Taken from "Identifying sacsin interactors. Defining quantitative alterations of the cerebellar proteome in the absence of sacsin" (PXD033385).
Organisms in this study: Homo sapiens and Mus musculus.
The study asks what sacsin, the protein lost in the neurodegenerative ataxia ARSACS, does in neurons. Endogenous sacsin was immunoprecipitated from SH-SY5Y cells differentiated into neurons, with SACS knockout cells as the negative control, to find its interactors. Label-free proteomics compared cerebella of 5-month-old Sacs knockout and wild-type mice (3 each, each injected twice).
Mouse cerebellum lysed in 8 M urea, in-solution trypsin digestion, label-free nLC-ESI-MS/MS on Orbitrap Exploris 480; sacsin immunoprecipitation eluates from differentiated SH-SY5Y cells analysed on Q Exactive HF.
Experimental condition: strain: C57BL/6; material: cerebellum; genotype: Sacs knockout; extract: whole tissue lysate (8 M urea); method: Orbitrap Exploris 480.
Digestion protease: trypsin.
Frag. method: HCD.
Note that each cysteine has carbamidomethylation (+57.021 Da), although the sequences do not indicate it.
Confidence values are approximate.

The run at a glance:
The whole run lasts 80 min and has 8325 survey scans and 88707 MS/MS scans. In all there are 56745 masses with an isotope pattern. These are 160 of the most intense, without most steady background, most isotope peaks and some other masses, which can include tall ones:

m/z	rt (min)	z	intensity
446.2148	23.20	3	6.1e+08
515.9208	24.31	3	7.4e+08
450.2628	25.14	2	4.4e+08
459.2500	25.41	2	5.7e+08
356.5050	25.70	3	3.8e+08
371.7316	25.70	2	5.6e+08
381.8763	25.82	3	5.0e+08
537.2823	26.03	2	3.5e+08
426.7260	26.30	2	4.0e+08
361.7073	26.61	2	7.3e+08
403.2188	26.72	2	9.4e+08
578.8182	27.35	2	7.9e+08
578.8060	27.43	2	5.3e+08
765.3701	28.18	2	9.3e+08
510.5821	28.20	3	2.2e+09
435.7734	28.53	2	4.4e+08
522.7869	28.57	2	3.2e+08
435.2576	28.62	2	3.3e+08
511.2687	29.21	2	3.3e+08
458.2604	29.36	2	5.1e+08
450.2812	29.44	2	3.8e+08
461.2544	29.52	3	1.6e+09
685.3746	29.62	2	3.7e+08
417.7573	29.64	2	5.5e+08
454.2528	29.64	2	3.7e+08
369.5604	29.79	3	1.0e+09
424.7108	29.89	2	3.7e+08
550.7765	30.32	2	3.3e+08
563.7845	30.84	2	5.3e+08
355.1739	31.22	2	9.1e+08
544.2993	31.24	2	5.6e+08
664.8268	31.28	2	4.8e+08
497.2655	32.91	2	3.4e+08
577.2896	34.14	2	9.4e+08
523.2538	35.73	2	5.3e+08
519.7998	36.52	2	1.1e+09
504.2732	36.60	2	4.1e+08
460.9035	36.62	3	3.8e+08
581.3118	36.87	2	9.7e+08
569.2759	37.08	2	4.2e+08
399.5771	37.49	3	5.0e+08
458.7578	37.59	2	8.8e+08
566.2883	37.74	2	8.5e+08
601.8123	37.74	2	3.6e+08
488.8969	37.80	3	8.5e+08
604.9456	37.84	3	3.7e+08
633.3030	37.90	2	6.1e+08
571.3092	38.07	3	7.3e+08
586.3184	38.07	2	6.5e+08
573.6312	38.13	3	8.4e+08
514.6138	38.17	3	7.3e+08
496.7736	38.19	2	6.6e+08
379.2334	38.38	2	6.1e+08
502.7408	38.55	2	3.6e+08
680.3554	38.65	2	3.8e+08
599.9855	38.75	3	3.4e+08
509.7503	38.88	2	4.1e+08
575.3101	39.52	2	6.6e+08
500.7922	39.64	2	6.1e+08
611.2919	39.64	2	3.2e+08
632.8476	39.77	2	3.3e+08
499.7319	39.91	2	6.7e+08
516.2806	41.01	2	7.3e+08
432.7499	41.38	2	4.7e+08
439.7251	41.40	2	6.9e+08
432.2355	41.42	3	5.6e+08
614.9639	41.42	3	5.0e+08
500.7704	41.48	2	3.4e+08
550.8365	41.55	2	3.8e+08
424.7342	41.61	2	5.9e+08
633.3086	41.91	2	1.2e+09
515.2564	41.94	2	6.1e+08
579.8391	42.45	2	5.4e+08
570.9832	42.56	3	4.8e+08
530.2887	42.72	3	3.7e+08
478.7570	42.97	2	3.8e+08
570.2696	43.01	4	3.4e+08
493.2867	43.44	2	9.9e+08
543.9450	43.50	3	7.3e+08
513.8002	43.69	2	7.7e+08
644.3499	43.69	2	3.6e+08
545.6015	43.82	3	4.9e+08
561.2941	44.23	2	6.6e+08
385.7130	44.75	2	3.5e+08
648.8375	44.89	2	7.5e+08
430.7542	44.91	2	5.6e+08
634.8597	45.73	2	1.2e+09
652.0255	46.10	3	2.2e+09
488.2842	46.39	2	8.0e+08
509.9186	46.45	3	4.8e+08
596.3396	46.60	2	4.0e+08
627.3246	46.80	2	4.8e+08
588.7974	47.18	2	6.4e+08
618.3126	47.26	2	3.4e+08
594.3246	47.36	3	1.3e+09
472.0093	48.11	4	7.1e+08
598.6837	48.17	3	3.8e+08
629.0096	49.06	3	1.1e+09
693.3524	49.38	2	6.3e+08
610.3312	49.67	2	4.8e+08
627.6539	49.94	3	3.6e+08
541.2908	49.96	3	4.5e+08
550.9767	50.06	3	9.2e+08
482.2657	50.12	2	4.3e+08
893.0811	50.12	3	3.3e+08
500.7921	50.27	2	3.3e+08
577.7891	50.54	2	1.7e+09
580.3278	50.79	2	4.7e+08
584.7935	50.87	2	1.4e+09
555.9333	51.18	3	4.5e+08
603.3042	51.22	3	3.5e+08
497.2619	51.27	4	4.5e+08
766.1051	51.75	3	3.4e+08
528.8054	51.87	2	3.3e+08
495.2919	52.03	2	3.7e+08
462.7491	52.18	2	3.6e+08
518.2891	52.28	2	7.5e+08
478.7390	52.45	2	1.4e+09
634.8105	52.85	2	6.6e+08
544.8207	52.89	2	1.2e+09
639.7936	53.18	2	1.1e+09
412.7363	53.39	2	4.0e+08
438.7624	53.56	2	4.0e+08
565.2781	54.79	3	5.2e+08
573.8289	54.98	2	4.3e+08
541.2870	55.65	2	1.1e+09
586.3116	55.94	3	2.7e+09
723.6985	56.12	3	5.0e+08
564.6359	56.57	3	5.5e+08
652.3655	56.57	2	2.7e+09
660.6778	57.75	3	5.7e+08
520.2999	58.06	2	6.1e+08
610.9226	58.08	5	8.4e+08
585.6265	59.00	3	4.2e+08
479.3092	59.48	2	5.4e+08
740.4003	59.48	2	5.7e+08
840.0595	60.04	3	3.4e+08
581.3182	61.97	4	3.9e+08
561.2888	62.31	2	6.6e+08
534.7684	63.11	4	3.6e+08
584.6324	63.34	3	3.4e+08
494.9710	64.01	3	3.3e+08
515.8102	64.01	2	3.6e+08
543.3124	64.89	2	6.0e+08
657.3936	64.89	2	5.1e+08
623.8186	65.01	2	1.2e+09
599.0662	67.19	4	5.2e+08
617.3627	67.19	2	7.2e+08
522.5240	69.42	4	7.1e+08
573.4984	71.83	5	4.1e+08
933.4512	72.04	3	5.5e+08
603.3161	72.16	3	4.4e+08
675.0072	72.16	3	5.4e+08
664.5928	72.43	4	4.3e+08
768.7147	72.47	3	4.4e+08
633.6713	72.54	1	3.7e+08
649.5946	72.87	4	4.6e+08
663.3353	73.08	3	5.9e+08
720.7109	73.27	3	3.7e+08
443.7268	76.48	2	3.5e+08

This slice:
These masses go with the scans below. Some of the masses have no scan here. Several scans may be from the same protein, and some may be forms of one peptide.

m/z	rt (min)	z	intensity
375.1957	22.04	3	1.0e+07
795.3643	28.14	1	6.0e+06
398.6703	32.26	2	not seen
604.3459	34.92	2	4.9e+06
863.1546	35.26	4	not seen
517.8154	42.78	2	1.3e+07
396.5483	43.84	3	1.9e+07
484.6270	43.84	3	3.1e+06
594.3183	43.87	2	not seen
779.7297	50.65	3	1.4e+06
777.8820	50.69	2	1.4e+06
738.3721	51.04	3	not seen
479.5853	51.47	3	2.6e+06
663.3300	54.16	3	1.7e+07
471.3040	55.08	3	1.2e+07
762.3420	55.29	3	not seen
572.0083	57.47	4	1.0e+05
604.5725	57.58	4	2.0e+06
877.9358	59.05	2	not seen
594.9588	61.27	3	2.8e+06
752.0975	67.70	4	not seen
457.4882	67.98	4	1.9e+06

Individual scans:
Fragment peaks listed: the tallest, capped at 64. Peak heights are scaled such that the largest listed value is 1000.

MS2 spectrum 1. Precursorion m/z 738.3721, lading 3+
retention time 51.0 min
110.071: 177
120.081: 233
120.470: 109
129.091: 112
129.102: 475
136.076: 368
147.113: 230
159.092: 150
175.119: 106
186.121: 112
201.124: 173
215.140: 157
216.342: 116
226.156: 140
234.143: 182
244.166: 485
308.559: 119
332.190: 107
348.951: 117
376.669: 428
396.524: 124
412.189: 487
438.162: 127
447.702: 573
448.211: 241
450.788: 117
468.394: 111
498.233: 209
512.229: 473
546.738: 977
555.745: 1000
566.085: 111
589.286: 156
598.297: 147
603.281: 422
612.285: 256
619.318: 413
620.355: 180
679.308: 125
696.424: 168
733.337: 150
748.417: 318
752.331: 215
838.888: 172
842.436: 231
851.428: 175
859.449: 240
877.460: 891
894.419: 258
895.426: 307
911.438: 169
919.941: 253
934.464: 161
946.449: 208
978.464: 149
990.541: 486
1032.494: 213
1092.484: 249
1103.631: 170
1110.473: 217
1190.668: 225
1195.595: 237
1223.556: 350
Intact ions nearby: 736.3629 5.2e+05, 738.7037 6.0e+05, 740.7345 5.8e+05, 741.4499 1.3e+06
Rank 1: LRDHDDAAESLIEQTTALSK (near certain, 99%)
Marked peaks:
* 110.071 = Imm-H
* 129.102 = y1-H2O
* 147.113 = y1
* 201.124 = y4-NH3^2+
* 234.143 = y2
* 376.669 = b6^2+
* 412.189 = b7^2+
* 447.702 = b8^2+
* 512.229 = b9^2+
* 546.738 = b10-H2O^2+
* 555.745 = b10^2+
* 603.281 = b11-H2O^2+
* 612.285 = b11^2+
* 620.355 = y6
* 733.337 = b13^2+
* 748.417 = y7
* 752.331 = b6
* 838.888 = b15-H2O^2+
* 859.449 = y8-H2O
* 877.460 = y8
* 894.419 = b8
* 990.541 = y9
* 1092.484 = b10-H2O
* 1103.631 = y10
* 1110.473 = b10
* 1190.668 = y11
* 1223.556 = b11

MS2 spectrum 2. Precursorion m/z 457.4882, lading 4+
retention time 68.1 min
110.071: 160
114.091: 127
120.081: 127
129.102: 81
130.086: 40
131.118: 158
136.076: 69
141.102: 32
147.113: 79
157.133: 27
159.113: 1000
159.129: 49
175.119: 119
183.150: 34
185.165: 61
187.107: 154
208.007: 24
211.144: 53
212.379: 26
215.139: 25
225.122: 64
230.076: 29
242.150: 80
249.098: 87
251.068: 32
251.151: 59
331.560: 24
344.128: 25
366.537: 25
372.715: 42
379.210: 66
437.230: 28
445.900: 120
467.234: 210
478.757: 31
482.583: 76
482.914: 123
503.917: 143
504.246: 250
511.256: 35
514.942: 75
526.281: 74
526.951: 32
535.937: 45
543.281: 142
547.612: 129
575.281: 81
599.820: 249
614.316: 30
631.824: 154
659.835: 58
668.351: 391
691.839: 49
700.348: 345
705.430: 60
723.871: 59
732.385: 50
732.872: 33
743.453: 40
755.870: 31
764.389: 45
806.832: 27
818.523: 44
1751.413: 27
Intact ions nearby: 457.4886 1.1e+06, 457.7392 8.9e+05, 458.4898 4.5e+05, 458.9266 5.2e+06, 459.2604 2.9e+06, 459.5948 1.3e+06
Rank 1: SVLQHLEM(+15.99)ELNRWR (near certain, 99%)
Marked peaks:
* 110.071 = Imm-H
* 159.113 = a2
* 175.119 = y1
* 187.107 = b2
* 242.150 = int(LQ)
* 251.151 = int(HL)
* 372.715 = y5^2+
* 379.210 = int(LQH)
* 437.230 = y6^2+
* 467.234 = y10^3+
* 543.281 = y8-CH4SO^2+
* 547.612 = y12^3+
* 575.281 = y8^2+
* 599.820 = y9-CH4SO^2+
* 614.316 = y4-NH3
* 631.824 = y9^2+
* 668.351 = y10-CH4SO^2+
* 691.839 = y10-NH3^2+
* 700.348 = y10^2+
* 755.870 = y11-NH3^2+
* 764.389 = y11^2+

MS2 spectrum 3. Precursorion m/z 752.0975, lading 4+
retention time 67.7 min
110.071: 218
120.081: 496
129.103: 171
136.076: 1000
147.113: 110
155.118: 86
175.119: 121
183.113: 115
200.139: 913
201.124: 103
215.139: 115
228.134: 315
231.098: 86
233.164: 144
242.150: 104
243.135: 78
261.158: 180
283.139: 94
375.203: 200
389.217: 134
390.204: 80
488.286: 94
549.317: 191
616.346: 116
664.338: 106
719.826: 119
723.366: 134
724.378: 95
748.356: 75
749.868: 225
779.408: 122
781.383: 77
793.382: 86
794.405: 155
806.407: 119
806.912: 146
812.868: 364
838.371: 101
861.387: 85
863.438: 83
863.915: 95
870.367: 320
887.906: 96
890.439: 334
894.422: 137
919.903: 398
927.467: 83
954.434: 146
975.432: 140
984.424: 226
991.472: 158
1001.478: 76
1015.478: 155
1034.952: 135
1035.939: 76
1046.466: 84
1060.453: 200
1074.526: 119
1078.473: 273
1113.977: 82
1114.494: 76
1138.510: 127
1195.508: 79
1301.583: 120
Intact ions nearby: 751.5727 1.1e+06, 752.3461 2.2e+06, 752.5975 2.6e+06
Rank 1: NIFLQYASTEVDGEHYM(+15.99)TPEDFVQR (near certain, 99%)
Marked peaks:
* 110.071 = Imm-H
* 120.081 = Imm-F
* 136.076 = Imm-Y
* 175.119 = y1
* 200.139 = a2
* 228.134 = b2
* 231.098 = int(TE)
* 233.164 = int(IF-CO)
* 242.150 = int(LQ)
* 261.158 = int(IF)
* 375.203 = b3
* 389.217 = int(FLQ)
* 488.286 = b4
* 549.317 = y4
* 616.346 = b5
* 664.338 = y5
* 719.826 = y11^2+
* 779.408 = b6
* 793.382 = y6
* 812.868 = y13^2+
* 838.371 = y14-CH4SO^2+
* 870.367 = y14^2+
* 887.906 = y15-CH4SO^2+
* 890.439 = y7
* 919.903 = y15^2+
* 975.432 = y16-H2O^2+
* 984.424 = y16^2+
* 991.472 = y8
* 1034.952 = y17^2+
* 1046.466 = y18-CH4SO^2+
* 1074.526 = y9-CH4SO
* 1078.473 = y18^2+
* 1113.977 = y19^2+
* 1138.510 = y9
* 1195.508 = y20^2+
* 1301.583 = y10

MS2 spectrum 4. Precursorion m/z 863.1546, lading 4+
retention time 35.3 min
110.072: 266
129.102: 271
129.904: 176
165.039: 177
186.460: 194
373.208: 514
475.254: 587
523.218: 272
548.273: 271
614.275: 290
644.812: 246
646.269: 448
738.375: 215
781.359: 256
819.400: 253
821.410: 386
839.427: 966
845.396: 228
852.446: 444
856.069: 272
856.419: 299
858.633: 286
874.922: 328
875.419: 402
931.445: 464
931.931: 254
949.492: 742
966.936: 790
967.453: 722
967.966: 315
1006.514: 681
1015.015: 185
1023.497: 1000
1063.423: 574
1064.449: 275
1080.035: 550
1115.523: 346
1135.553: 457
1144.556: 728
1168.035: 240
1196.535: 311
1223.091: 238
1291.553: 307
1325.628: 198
Rank 1: SREESSGEGSGVEILANRPYTDGPGGNGQYTHK (very likely, 90%)
Marked peaks:
* 110.072 = Imm-H
* 129.102 = y1-H2O
* 523.218 = b11-H2O^2+
* 548.273 = y4
* 646.269 = b13^2+
* 931.445 = y17^2+
* 966.936 = y18^2+
* 1023.497 = y19^2+
* 1063.423 = b11
* 1080.035 = y20^2+
* 1115.523 = y11
* 1135.553 = y21-H2O^2+
* 1144.556 = y21^2+
* 1168.035 = b22^2+
* 1196.535 = b23^2+
* 1291.553 = b13

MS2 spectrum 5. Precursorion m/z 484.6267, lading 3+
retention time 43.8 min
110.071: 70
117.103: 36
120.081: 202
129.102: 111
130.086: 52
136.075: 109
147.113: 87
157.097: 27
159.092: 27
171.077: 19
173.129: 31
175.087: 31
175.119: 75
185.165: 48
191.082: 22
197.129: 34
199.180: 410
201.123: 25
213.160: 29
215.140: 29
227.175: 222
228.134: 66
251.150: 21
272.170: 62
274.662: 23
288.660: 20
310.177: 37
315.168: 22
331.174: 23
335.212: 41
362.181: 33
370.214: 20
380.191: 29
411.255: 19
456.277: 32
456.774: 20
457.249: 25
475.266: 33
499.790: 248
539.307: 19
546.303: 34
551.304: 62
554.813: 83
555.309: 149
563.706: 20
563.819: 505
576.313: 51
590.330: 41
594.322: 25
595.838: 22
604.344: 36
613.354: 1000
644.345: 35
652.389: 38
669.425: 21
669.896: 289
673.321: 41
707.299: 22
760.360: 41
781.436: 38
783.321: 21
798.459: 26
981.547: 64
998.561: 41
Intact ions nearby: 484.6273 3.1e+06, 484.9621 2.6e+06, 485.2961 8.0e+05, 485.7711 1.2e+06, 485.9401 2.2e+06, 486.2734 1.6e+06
Rank 1: LLVQSIELQRPR (near certain, 99%)
Marked peaks:
* 173.129 = int(SI-CO)
* 175.119 = y1
* 185.165 = int(LV-CO)
* 199.180 = a2
* 201.123 = int(SI)
* 213.160 = int(LV)
* 227.175 = b2
* 228.134 = int(VQ)
* 272.170 = y2
* 315.168 = int(VQS)
* 335.212 = y5^2+
* 456.277 = y7^2+
* 499.790 = y8^2+
* 539.307 = y4-NH3
* 554.813 = y9-H2O^2+
* 555.309 = y9-NH3^2+
* 563.819 = y9^2+
* 604.344 = y10-H2O^2+
* 613.354 = y10^2+
* 652.389 = y5-NH3
* 669.896 = y11^2+
* 781.436 = y6-NH3
* 798.459 = y6
* 981.547 = y8-NH3

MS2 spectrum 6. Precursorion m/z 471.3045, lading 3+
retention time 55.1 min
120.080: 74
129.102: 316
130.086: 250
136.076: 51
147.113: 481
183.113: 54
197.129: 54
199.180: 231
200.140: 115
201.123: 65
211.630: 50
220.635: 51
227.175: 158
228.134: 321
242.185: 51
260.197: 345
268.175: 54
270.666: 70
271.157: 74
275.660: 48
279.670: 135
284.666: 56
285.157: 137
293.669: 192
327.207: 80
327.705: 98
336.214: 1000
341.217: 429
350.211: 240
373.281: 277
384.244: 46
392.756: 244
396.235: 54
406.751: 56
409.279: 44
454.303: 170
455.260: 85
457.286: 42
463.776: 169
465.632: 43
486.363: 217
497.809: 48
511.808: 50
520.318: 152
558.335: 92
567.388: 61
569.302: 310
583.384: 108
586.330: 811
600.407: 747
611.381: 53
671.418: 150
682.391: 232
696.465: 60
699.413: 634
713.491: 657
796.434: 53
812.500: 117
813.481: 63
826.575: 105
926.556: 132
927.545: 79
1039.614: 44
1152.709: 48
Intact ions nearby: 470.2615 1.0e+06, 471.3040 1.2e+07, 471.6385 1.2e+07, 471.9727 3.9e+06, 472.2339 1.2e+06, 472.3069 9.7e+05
Rank 1: KRATEILNLLLK (near certain, 99%)
Marked peaks:
* 129.102 = y1-H2O
* 130.086 = y1-NH3
* 147.113 = y1
* 199.180 = int(IL-CO)
* 200.140 = int(LN-CO)
* 220.635 = b4-NH3^2+
* 227.175 = int(IL)
* 228.134 = int(LN)
* 242.185 = y2-H2O
* 260.197 = y2
* 268.175 = b2-NH3
* 284.666 = b5-H2O^2+
* 285.157 = b5-NH3^2+
* 293.669 = b5^2+
* 341.217 = int(ILN)
* 350.211 = b6^2+
* 373.281 = y3
* 406.751 = b7^2+
* 454.303 = int(ILNL)
* 455.260 = b8-NH3^2+
* 457.286 = b4
* 463.776 = b8^2+
* 465.632 = precursor-NH3^3+
* 486.363 = y4
* 520.318 = b9^2+
* 558.335 = a5
* 569.302 = b5-NH3
* 583.384 = y5-NH3
* 586.330 = b5
* 600.407 = y5
* 671.418 = a6
* 682.391 = b6-NH3
* 696.465 = y6-NH3
* 699.413 = b6
* 713.491 = y6
* 812.500 = b7
* 826.575 = y7
* 1152.709 = b10

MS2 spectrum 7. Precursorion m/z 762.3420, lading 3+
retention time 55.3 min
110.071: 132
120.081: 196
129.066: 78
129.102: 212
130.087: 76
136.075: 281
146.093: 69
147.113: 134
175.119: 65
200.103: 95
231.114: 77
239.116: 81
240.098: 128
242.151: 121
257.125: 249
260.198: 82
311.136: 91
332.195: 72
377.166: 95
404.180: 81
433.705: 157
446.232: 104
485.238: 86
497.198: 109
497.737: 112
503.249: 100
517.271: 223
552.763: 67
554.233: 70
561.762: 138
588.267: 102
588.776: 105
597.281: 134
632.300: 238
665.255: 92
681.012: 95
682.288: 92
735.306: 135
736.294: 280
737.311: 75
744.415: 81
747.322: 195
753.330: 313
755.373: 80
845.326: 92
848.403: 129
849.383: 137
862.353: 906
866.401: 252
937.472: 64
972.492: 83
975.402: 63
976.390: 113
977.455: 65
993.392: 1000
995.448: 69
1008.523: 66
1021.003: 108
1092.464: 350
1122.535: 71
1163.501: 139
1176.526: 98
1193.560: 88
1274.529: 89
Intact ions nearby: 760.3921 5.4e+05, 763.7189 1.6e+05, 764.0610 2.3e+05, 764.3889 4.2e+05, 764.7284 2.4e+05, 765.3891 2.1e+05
Rank 1: QFYDQALQQAVMDDDANNAK (near certain, 99%)
Marked peaks:
* 120.081 = Imm-F
* 129.102 = y1-H2O
* 130.087 = y1-NH3
* 136.075 = Imm-Y
* 147.113 = y1
* 200.103 = int(QA)
* 231.114 = int(VM)
* 242.151 = int(LQ)
* 257.125 = int(QQ)
* 332.195 = y3
* 446.232 = y4
* 497.198 = y9^2+
* 517.271 = y5
* 554.233 = b4
* 632.300 = y6
* 665.255 = b5-NH3
* 682.288 = b5
* 735.306 = b6-H2O
* 736.294 = b6-NH3
* 747.322 = y7
* 753.330 = b6
* 845.326 = y8-NH3
* 848.403 = b7-H2O
* 849.383 = b7-NH3
* 862.353 = y8
* 866.401 = b7
* 975.402 = y9-H2O
* 977.455 = b8-NH3
* 993.392 = y9
* 1092.464 = y10
* 1122.535 = b9
* 1163.501 = y11
* 1176.526 = b10-NH3
* 1193.560 = b10
* 1274.529 = y12-NH3

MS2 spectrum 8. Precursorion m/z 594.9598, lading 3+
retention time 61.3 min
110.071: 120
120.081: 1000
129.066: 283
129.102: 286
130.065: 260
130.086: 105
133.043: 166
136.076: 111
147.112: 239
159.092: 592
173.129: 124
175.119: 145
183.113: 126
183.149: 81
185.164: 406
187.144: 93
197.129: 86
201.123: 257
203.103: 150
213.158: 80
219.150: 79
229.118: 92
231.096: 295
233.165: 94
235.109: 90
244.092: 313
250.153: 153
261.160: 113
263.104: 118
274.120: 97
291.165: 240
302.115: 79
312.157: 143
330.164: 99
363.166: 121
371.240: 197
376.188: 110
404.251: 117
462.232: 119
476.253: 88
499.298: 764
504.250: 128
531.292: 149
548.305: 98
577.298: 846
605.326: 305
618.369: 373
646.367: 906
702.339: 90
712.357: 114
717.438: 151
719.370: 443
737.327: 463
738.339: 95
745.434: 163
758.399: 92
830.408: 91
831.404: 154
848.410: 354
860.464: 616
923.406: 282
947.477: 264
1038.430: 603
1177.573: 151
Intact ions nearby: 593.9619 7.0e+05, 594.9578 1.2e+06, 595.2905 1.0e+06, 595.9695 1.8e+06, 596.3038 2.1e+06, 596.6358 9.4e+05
Rank 1: RTIQFVDWCPT(+27.99)GFK (very likely, 85%); another sequence or form (long shot, 15%)
Marked peaks:
* 120.081 = Imm-F
* 129.102 = y1-H2O
* 130.086 = y1-NH3
* 133.043 = Imm-C(cam)
* 147.112 = y1
* 159.092 = Imm-W
* 250.153 = b4^2+
* 274.120 = int(DW-CO)
* 302.115 = int(DW)
* 371.240 = b3
* 462.232 = y4-H2O
* 499.298 = b4
* 577.298 = y5
* 618.369 = a5
* 646.367 = b5
* 717.438 = a6
* 737.327 = y6
* 745.434 = b6
* 860.464 = b7
* 923.406 = y7
* 1038.430 = y8

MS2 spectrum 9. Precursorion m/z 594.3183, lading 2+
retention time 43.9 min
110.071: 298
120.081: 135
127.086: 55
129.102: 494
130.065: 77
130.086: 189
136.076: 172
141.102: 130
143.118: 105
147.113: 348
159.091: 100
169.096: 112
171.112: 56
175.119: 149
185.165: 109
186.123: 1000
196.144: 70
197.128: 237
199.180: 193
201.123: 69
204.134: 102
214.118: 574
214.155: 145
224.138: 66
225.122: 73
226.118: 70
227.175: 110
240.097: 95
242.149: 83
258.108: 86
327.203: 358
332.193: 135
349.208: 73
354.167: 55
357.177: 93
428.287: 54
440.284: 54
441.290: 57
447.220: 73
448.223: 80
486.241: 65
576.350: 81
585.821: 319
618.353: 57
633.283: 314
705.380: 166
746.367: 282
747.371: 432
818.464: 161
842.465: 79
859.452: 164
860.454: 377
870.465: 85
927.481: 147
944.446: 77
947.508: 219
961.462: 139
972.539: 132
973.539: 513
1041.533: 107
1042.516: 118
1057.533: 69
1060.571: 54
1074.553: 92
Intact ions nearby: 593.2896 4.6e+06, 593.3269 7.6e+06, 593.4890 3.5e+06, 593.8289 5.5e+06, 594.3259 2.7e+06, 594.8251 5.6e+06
Rank 1: ILDRWWGNK (near certain, 99%)
Marked peaks:
* 129.102 = y1-H2O
* 130.086 = y1-NH3
* 147.113 = y1
* 159.091 = Imm-W
* 199.180 = a2
* 227.175 = b2
* 842.465 = a6
* 870.465 = b6
* 927.481 = b7
* 944.446 = y7-NH3
* 961.462 = y7
* 1041.533 = b8
* 1074.553 = y8
Probably co-isolated: NVLLLGEDGAGK, charge 2, m/z 593.33; its peaks: y2 204.134, b2 214.118, b3 327.203, y4 332.193, b4 440.284, y5 447.220, y7 633.283, y8 746.367, y9 859.452, y10 972.539

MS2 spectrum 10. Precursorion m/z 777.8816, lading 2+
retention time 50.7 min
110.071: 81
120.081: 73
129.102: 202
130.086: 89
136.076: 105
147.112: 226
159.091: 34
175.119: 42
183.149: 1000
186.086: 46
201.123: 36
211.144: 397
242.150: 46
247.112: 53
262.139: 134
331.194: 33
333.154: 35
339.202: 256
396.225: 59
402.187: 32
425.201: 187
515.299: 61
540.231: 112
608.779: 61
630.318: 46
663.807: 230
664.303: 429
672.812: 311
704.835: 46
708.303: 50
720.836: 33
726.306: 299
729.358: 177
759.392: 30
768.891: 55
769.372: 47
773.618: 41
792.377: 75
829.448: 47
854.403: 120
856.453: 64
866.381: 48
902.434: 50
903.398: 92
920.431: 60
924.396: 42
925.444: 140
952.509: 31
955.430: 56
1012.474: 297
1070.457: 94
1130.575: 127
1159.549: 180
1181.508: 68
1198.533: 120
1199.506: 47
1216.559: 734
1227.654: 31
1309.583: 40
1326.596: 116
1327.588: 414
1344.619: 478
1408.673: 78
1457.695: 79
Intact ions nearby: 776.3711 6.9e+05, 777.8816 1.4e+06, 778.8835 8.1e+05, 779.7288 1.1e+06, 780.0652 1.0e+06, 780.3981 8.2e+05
Rank 1: PIQGFSAKWDYDK (near certain, 99%)
Marked peaks:
* 120.081 = Imm-F
* 129.102 = y1-H2O
* 130.086 = y1-NH3
* 136.076 = Imm-Y
* 147.112 = y1
* 159.091 = Imm-W
* 183.149 = a2
* 186.086 = int(QG)
* 211.144 = b2
* 242.150 = int(IQ)
* 262.139 = y2
* 333.154 = int(QGF)
* 339.202 = b3
* 396.225 = b4
* 425.201 = y3
* 540.231 = y4
* 608.779 = y10^2+
* 630.318 = b6
* 663.807 = y11-H2O^2+
* 664.303 = y11-NH3^2+
* 672.812 = y11^2+
* 704.835 = b12^2+
* 708.303 = y5-H2O
* 720.836 = y12-NH3^2+
* 726.306 = y5
* 729.358 = y12^2+
* 768.891 = precursor-H2O^2+
* 769.372 = precursor-NH3^2+
* 829.448 = b8
* 854.403 = y6
* 925.444 = y7
* 1012.474 = y8
* 1130.575 = b10
* 1159.549 = y9
* 1198.533 = y10-H2O
* 1216.559 = y10
* 1326.596 = y11-H2O
* 1327.588 = y11-NH3
* 1344.619 = y11
* 1408.673 = b12
* 1457.695 = y12

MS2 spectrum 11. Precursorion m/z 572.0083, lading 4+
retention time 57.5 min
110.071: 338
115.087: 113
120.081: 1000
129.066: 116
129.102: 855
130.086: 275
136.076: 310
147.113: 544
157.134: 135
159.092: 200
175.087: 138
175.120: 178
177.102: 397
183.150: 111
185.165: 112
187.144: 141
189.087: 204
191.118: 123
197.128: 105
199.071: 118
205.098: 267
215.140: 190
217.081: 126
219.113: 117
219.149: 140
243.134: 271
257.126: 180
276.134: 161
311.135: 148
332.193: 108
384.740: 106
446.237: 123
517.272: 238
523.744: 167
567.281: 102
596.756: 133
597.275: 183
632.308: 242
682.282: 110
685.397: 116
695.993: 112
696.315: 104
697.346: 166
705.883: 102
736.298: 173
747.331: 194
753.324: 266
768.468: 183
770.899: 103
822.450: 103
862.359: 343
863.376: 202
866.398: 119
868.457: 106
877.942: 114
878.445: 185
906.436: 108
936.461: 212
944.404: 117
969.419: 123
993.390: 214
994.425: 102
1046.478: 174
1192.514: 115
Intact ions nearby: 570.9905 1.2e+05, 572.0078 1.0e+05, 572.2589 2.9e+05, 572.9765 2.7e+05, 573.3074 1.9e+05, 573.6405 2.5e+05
Same neutral mass as scan 7, in a different charge state, but 2 min later. Shared peaks include scan 7's y1, y3, y4, y5, y6, y7, y8 and y9.
Rank 1: QFYDQALQQAVMDDDANNAK (near certain, 99%)
Marked peaks:
* 120.081 = Imm-F
* 129.102 = y1-H2O
* 130.086 = y1-NH3
* 136.076 = Imm-Y
* 147.113 = y1
* 276.134 = b2
* 332.193 = y3
* 446.237 = y4
* 517.272 = y5
* 632.308 = y6
* 682.282 = b5
* 736.298 = b6-NH3
* 747.331 = y7
* 753.324 = b6
* 862.359 = y8
* 866.398 = b7
* 993.390 = y9

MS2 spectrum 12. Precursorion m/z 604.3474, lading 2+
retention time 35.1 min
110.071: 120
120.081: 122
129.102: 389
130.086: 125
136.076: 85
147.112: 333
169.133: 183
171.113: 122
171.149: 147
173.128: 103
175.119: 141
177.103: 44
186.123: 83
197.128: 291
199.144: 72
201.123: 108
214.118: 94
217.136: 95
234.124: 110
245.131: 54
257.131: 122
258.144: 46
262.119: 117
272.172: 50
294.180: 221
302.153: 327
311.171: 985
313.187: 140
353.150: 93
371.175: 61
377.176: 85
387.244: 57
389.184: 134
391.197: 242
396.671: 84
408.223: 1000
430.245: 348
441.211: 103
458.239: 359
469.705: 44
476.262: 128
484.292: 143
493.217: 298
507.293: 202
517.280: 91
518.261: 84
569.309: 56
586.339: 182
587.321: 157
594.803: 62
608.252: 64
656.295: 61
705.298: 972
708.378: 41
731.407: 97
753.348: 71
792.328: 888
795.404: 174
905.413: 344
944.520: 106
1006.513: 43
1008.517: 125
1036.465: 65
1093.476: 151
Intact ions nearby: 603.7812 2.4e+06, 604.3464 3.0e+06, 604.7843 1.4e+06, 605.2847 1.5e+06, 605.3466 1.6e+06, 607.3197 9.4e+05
Rank 1: KKGVSIHEGPR (very likely, 90%)
Marked peaks:
* 110.071 = Imm-H
* 175.119 = y1
* 272.172 = y2
* 441.211 = y4-NH3
* 458.239 = y4
* 476.262 = y9^2+
* 708.378 = y6
* 795.404 = y7
Probably co-isolated: LGMLSPDGTCR, charge 2, m/z 603.78; its peaks: b2 171.113, b3 302.153, y4 493.217, y6 705.298, y7 792.328, y8 905.413, y10 1093.476

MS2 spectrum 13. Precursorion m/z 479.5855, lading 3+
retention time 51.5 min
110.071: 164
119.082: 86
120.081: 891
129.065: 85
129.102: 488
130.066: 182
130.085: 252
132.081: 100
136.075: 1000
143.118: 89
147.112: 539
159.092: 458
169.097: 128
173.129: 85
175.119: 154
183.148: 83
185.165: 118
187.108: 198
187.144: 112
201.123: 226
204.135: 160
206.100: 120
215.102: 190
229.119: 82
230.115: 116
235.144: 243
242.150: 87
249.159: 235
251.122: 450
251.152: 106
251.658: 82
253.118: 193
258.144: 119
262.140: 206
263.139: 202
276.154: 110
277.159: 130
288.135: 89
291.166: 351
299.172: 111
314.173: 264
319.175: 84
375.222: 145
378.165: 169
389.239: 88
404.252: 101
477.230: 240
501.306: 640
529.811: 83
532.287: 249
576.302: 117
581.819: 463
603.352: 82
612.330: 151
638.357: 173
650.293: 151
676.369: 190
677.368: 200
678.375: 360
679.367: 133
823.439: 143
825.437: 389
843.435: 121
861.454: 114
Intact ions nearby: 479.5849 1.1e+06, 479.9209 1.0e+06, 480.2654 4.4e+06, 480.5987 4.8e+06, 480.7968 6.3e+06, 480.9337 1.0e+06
Rank 1: VDVYVMTQPLSGK (near certain, 99%)
Marked peaks:
* 129.102 = y1-H2O
* 130.085 = y1-NH3
* 136.075 = Imm-Y
* 147.112 = y1
* 187.108 = a2
* 204.135 = y2
* 215.102 = b2
* 242.150 = y5-H2O^2+
* 251.152 = y5^2+
* 258.144 = int(LSG)
* 291.166 = y3
* 314.173 = b3
* 378.165 = int(DVY)
* 404.252 = y4
* 477.230 = b4
* 501.306 = y5
* 576.302 = b5
* 612.330 = y6-NH3
* 843.435 = y8-H2O
* 861.454 = y8

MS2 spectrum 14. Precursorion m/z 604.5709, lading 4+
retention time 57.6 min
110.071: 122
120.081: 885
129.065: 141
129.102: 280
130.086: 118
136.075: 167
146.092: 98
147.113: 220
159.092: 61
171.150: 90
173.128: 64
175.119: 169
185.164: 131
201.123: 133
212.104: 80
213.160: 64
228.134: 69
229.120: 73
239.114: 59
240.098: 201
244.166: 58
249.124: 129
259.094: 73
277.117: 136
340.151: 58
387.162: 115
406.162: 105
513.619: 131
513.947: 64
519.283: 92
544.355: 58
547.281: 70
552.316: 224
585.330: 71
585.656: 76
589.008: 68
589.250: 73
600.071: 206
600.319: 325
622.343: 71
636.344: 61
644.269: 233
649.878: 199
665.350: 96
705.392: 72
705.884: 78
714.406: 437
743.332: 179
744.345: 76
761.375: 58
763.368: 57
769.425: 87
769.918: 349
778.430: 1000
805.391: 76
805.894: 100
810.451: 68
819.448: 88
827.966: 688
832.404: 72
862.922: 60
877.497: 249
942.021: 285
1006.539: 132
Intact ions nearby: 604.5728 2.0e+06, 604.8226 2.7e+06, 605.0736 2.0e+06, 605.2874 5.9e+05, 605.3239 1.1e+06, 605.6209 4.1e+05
Rank 1: QQFEEVVQELRVEQEQIKR (near certain, 99%)
Marked peaks:
* 120.081 = Imm-F
* 175.119 = y1
* 201.123 = int(EV-CO)
* 228.134 = int(VQ)
* 229.120 = int(EV)
* 239.114 = b2-H2O
* 240.098 = b2-NH3
* 249.124 = int(FE-CO)
* 259.094 = int(EE)
* 277.117 = int(FE)
* 387.162 = b3-NH3
* 406.162 = int(FEE)
* 519.283 = y12^3+
* 544.355 = y4
* 552.316 = y13^3+
* 585.330 = y14^3+
* 600.071 = precursor-H2O^4+
* 600.319 = precursor-NH3^4+
* 644.269 = b5-H2O
* 649.878 = y10^2+
* 705.392 = y11-H2O^2+
* 705.884 = y11-NH3^2+
* 714.406 = y11^2+
* 743.332 = b6-H2O
* 769.425 = y12-H2O^2+
* 769.918 = y12-NH3^2+
* 778.430 = y12^2+
* 819.448 = y13-NH3^2+
* 827.966 = y13^2+
* 862.922 = b14-H2O^2+
* 877.497 = y14^2+
* 942.021 = y15^2+
* 1006.539 = y16^2+

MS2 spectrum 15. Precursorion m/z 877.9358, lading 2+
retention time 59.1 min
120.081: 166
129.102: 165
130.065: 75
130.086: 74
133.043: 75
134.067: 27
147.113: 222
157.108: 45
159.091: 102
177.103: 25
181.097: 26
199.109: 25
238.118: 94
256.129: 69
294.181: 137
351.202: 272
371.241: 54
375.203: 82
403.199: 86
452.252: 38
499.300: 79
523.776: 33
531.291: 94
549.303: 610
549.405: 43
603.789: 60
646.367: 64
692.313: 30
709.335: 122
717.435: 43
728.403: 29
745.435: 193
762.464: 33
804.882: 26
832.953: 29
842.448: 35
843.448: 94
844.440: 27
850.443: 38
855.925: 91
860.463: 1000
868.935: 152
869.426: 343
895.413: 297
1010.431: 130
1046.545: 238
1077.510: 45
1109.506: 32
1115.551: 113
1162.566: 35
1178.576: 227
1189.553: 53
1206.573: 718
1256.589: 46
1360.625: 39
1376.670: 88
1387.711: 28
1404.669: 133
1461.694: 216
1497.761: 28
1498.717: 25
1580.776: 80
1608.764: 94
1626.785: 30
Against scan 8, the neutral mass is about 28.00 Da lighter. Recurring here: scan 8's b3, b4, b5, b6, b7 and y1. Shifted by that mass: scan 8's y5 to 549.303, y6 to 709.335, y7 to 895.413, y8 to 1010.431.
Rank 1: RTIQFVDWCPTGFK (near certain, 99%)
Marked peaks:
* 120.081 = Imm-F
* 129.102 = y1-H2O
* 130.086 = y1-NH3
* 133.043 = Imm-C(cam)
* 147.113 = y1
* 159.091 = Imm-W
* 181.097 = int(PT-H2O)
* 199.109 = int(PT)
* 238.118 = int(PTG-H2O)
* 256.129 = int(PTG)
* 294.181 = y2
* 351.202 = y3
* 371.241 = b3
* 375.203 = int(QFV)
* 403.199 = int(PTGF)
* 452.252 = y4
* 499.300 = b4
* 523.776 = b8^2+
* 531.291 = y5-H2O
* 549.303 = y5
* 603.789 = b9^2+
* 646.367 = b5
* 692.313 = y6-NH3
* 709.335 = y6
* 728.403 = b6-NH3
* 745.435 = b6
* 804.882 = b13^2+
* 842.448 = b7-H2O
* 860.463 = b7
* 868.935 = precursor-H2O^2+
* 869.426 = precursor-NH3^2+
* 895.413 = y7
* 1010.431 = y8
* 1046.545 = b8
* 1109.506 = y9
* 1178.576 = a9
* 1189.553 = b9-NH3
* 1206.573 = b9
* 1256.589 = y10
* 1376.670 = a11
* 1404.669 = b11
* 1461.694 = b12
* 1580.776 = a13
* 1608.764 = b13

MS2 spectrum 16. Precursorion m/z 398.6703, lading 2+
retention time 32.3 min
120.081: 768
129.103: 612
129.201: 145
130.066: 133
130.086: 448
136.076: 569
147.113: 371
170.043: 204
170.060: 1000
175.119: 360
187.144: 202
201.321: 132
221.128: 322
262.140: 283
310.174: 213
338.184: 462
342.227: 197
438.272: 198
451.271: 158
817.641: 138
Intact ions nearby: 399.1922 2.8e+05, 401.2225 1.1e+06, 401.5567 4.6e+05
Rank 1: unassigned

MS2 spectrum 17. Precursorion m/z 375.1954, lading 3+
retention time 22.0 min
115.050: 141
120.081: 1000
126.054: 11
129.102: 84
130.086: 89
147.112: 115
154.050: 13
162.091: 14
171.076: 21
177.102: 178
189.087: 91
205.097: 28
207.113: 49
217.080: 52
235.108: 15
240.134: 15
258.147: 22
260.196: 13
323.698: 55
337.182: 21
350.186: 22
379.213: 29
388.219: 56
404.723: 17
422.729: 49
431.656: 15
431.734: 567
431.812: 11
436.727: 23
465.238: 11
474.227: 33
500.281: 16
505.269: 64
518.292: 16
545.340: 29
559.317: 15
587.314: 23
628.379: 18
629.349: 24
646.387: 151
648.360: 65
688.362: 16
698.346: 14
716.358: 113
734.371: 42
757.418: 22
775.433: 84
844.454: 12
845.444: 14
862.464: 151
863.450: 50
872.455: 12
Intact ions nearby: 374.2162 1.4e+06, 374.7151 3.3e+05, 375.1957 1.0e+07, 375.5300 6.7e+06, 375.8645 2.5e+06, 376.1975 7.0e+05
Rank 1: GGFSETRIEK (near certain, 99%)
Marked peaks:
* 115.050 = b2
* 120.081 = Imm-F
* 129.102 = y1-H2O
* 130.086 = y1-NH3
* 147.112 = y1
* 177.102 = int(GF-CO)
* 189.087 = int(SE-CO)
* 205.097 = int(GF)
* 207.113 = int(FS-CO)
* 217.080 = int(SE)
* 235.108 = int(FS)
* 258.147 = y2-H2O
* 323.698 = y5^2+
* 337.182 = y8^3+
* 379.213 = y6-H2O^2+
* 388.219 = y6^2+
* 422.729 = y7-H2O^2+
* 431.734 = y7^2+
* 474.227 = int(SETR)
* 500.281 = int(ETRI)
* 505.269 = y8^2+
* 545.340 = y4
* 628.379 = y5-H2O
* 646.387 = y5
* 757.418 = y6-H2O
* 775.433 = y6
* 844.454 = y7-H2O
* 862.464 = y7

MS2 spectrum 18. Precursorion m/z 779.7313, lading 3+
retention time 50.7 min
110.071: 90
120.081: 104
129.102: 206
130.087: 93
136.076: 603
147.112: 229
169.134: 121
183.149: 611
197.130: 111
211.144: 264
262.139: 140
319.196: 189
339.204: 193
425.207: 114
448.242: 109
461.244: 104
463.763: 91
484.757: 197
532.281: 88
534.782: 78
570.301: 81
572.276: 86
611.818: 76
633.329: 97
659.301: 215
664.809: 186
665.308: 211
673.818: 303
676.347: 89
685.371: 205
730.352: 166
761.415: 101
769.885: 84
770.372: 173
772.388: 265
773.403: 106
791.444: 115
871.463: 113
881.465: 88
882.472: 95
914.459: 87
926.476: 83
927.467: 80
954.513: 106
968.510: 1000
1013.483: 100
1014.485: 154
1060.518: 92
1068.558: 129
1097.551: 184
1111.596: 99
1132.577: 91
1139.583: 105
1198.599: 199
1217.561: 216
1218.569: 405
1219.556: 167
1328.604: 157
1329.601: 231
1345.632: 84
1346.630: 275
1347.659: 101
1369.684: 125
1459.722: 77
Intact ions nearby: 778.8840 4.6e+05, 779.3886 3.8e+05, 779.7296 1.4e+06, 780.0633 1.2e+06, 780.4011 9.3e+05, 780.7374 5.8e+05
Rank 1: KRLETYYNATEPVISFYDK (near certain, 99%)
Marked peaks:
* 120.081 = Imm-F
* 129.102 = y1-H2O
* 130.087 = y1-NH3
* 136.076 = Imm-Y
* 147.112 = y1
* 169.134 = int(PV-CO)
* 197.130 = int(PV)
* 262.139 = y2
* 425.207 = y3
* 484.757 = y8^2+
* 534.782 = b8^2+
* 570.301 = b9^2+
* 572.276 = y4
* 611.818 = b10-H2O^2+
* 659.301 = y5
* 676.347 = b11-H2O^2+
* 772.388 = y6
* 791.444 = b6
* 871.463 = y7
* 954.513 = b7
* 968.510 = y8
* 1068.558 = b8
* 1097.551 = y9
* 1111.596 = a9
* 1139.583 = b9
* 1198.599 = y10
* 1369.684 = b11

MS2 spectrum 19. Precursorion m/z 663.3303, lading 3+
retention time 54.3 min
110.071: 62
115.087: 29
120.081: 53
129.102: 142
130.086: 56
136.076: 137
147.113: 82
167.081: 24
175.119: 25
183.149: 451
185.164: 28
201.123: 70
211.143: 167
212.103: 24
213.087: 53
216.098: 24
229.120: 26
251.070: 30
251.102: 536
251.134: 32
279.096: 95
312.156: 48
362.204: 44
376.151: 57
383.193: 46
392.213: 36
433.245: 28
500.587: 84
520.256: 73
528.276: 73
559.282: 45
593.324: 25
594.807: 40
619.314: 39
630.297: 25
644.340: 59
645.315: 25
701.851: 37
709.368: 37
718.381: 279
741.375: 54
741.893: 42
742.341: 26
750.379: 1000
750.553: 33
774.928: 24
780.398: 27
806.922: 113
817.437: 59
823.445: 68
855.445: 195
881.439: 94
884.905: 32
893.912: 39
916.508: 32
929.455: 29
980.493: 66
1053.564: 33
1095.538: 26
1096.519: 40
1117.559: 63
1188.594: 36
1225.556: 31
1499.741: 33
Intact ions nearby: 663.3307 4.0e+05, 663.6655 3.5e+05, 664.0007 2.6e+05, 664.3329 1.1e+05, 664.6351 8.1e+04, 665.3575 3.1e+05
Rank 1: DYPLPDVAHVTM(+15.99)LSASQK (near certain, 99%)
Marked peaks:
* 110.071 = Imm-H
* 129.102 = y1-H2O
* 130.086 = y1-NH3
* 136.076 = Imm-Y
* 147.113 = y1
* 183.149 = int(PL-CO)
* 201.123 = int(VT)
* 211.143 = int(PL)
* 213.087 = int(PD)
* 216.098 = int(SQ)
* 251.102 = a2
* 279.096 = b2
* 312.156 = int(PDV)
* 362.204 = y3
* 376.151 = b3
* 383.193 = int(PDVA)
* 433.245 = y4
* 559.282 = y10^2+
* 594.807 = y11^2+
* 644.340 = y12^2+
* 701.851 = y13^2+
* 718.381 = y14-CH4SO^2+
* 741.375 = y14-H2O^2+
* 750.379 = y14^2+
* 780.398 = y7
* 806.922 = y15^2+
* 817.437 = y8-CH4SO
* 823.445 = y16-CH4SO^2+
* 855.445 = y16^2+
* 881.439 = y8
* 916.508 = y9-CH4SO
* 980.493 = y9
* 1053.564 = y10-CH4SO
* 1117.559 = y10
* 1188.594 = y11
* 1499.741 = y14

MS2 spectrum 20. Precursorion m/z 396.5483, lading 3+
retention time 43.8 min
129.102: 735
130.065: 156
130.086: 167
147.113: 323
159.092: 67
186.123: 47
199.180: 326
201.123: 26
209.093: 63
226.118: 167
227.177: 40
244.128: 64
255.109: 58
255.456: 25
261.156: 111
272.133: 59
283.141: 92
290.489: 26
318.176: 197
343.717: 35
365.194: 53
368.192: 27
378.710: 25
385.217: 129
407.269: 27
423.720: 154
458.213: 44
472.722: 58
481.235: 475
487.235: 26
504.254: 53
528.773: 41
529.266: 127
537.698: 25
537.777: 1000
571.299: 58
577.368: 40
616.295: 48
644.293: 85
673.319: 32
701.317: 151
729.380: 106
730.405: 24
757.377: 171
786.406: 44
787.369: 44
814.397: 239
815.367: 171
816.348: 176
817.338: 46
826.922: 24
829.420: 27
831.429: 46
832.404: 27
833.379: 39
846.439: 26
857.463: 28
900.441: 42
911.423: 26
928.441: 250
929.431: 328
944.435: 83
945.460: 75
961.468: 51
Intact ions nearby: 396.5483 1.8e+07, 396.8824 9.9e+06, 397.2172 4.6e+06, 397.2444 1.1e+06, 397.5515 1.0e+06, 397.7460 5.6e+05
Same neutral mass as scan 9, at another charge and at about the same time. Shared peaks include that scan's b2, y1 and y7.
Rank 1: ILDRWWGNK (near certain, 99%)
Marked peaks:
* 129.102 = y1-H2O
* 130.086 = y1-NH3
* 147.113 = y1
* 159.092 = Imm-W
* 199.180 = a2
* 227.177 = b2
* 244.128 = y2-NH3
* 261.156 = y2
* 272.133 = int(DR)
* 318.176 = y3
* 385.217 = int(LDR)
* 423.720 = y6^2+
* 458.213 = int(DRW)
* 472.722 = y7-NH3^2+
* 481.235 = y7^2+
* 487.235 = y4-NH3
* 504.254 = y4
* 528.773 = y8-H2O^2+
* 529.266 = y8-NH3^2+
* 537.777 = y8^2+
* 571.299 = int(LDRW)
* 644.293 = int(DRWW)
* 673.319 = y5-NH3
* 829.420 = y6-NH3
* 846.439 = y6
* 944.435 = y7-NH3
* 961.468 = y7

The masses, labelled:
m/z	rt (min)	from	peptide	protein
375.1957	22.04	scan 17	GGFSETRIEK	Epb41l1
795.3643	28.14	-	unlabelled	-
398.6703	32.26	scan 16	unlabelled	-
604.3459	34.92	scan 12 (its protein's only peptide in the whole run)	KKGVSIHEGPR	ANKS3 (rests on one peptide)
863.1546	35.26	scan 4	SREESSGEGSGVEILANRPYTDGPGGNGQYTHK	Pitpnm1
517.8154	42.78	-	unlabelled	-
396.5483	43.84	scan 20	ILDRWWGNK	Pitpnm1
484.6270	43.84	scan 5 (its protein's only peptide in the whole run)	LLVQSIELQRPR	Vps39 (rests on one peptide)
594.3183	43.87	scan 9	ILDRWWGNK	Pitpnm1
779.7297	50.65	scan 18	KRLETYYNATEPVISFYDK	Ak1
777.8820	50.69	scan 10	PIQGFSAKWDYDK	Cox4i1
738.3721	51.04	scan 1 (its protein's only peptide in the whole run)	LRDHDDAAESLIEQTTALSK	Fgfr1op2 (rests on one peptide)
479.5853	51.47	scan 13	VDVYVMTQPLSGK	Pitpnm1
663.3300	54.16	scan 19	DYPLPDVAHVTM(+15.99)LSASQK	Cox4i1
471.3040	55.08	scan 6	KRATEILNLLLK	Kif5c
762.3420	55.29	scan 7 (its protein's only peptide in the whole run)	QFYDQALQQAVMDDDANNAK	Cd81 (rests on one peptide)
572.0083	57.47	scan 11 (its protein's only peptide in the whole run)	QFYDQALQQAVMDDDANNAK	Cd81 (rests on one peptide)
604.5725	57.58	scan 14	QQFEEVVQELRVEQEQIKR	Plekhd1
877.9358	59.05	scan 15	RTIQFVDWCPTGFK	Tuba1a (or a close relative)
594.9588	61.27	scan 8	RTIQFVDWCPT(+27.99)GFK	Tuba1a (or a close relative)
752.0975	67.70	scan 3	NIFLQYASTEVDGEHYM(+15.99)TPEDFVQR	Slc25a12
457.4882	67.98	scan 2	SVLQHLEM(+15.99)ELNRWR	Kif5c

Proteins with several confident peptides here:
- Scans 2 and 6: 2 peptides of Kinesin heavy chain isoform 5C (Kif5c, P28738). These scans cover residues 358-371 and 544-555 of its 956 residues.
- Scans 4, 9, 13 and 20: 3 peptides of Membrane-associated phosphatidylinositol transfer protein 1 (Pitpnm1, O35954). These scans cover residues 29-61, 827-835 and 953-965 of its 1243 residues.
- Scans 10 and 19: 2 peptides of Cytochrome c oxidase subunit 4 isoform 1, mitochondrial (Cox4i1, P19783). These scans cover residues 43-60 and 152-164 of its 169 residues.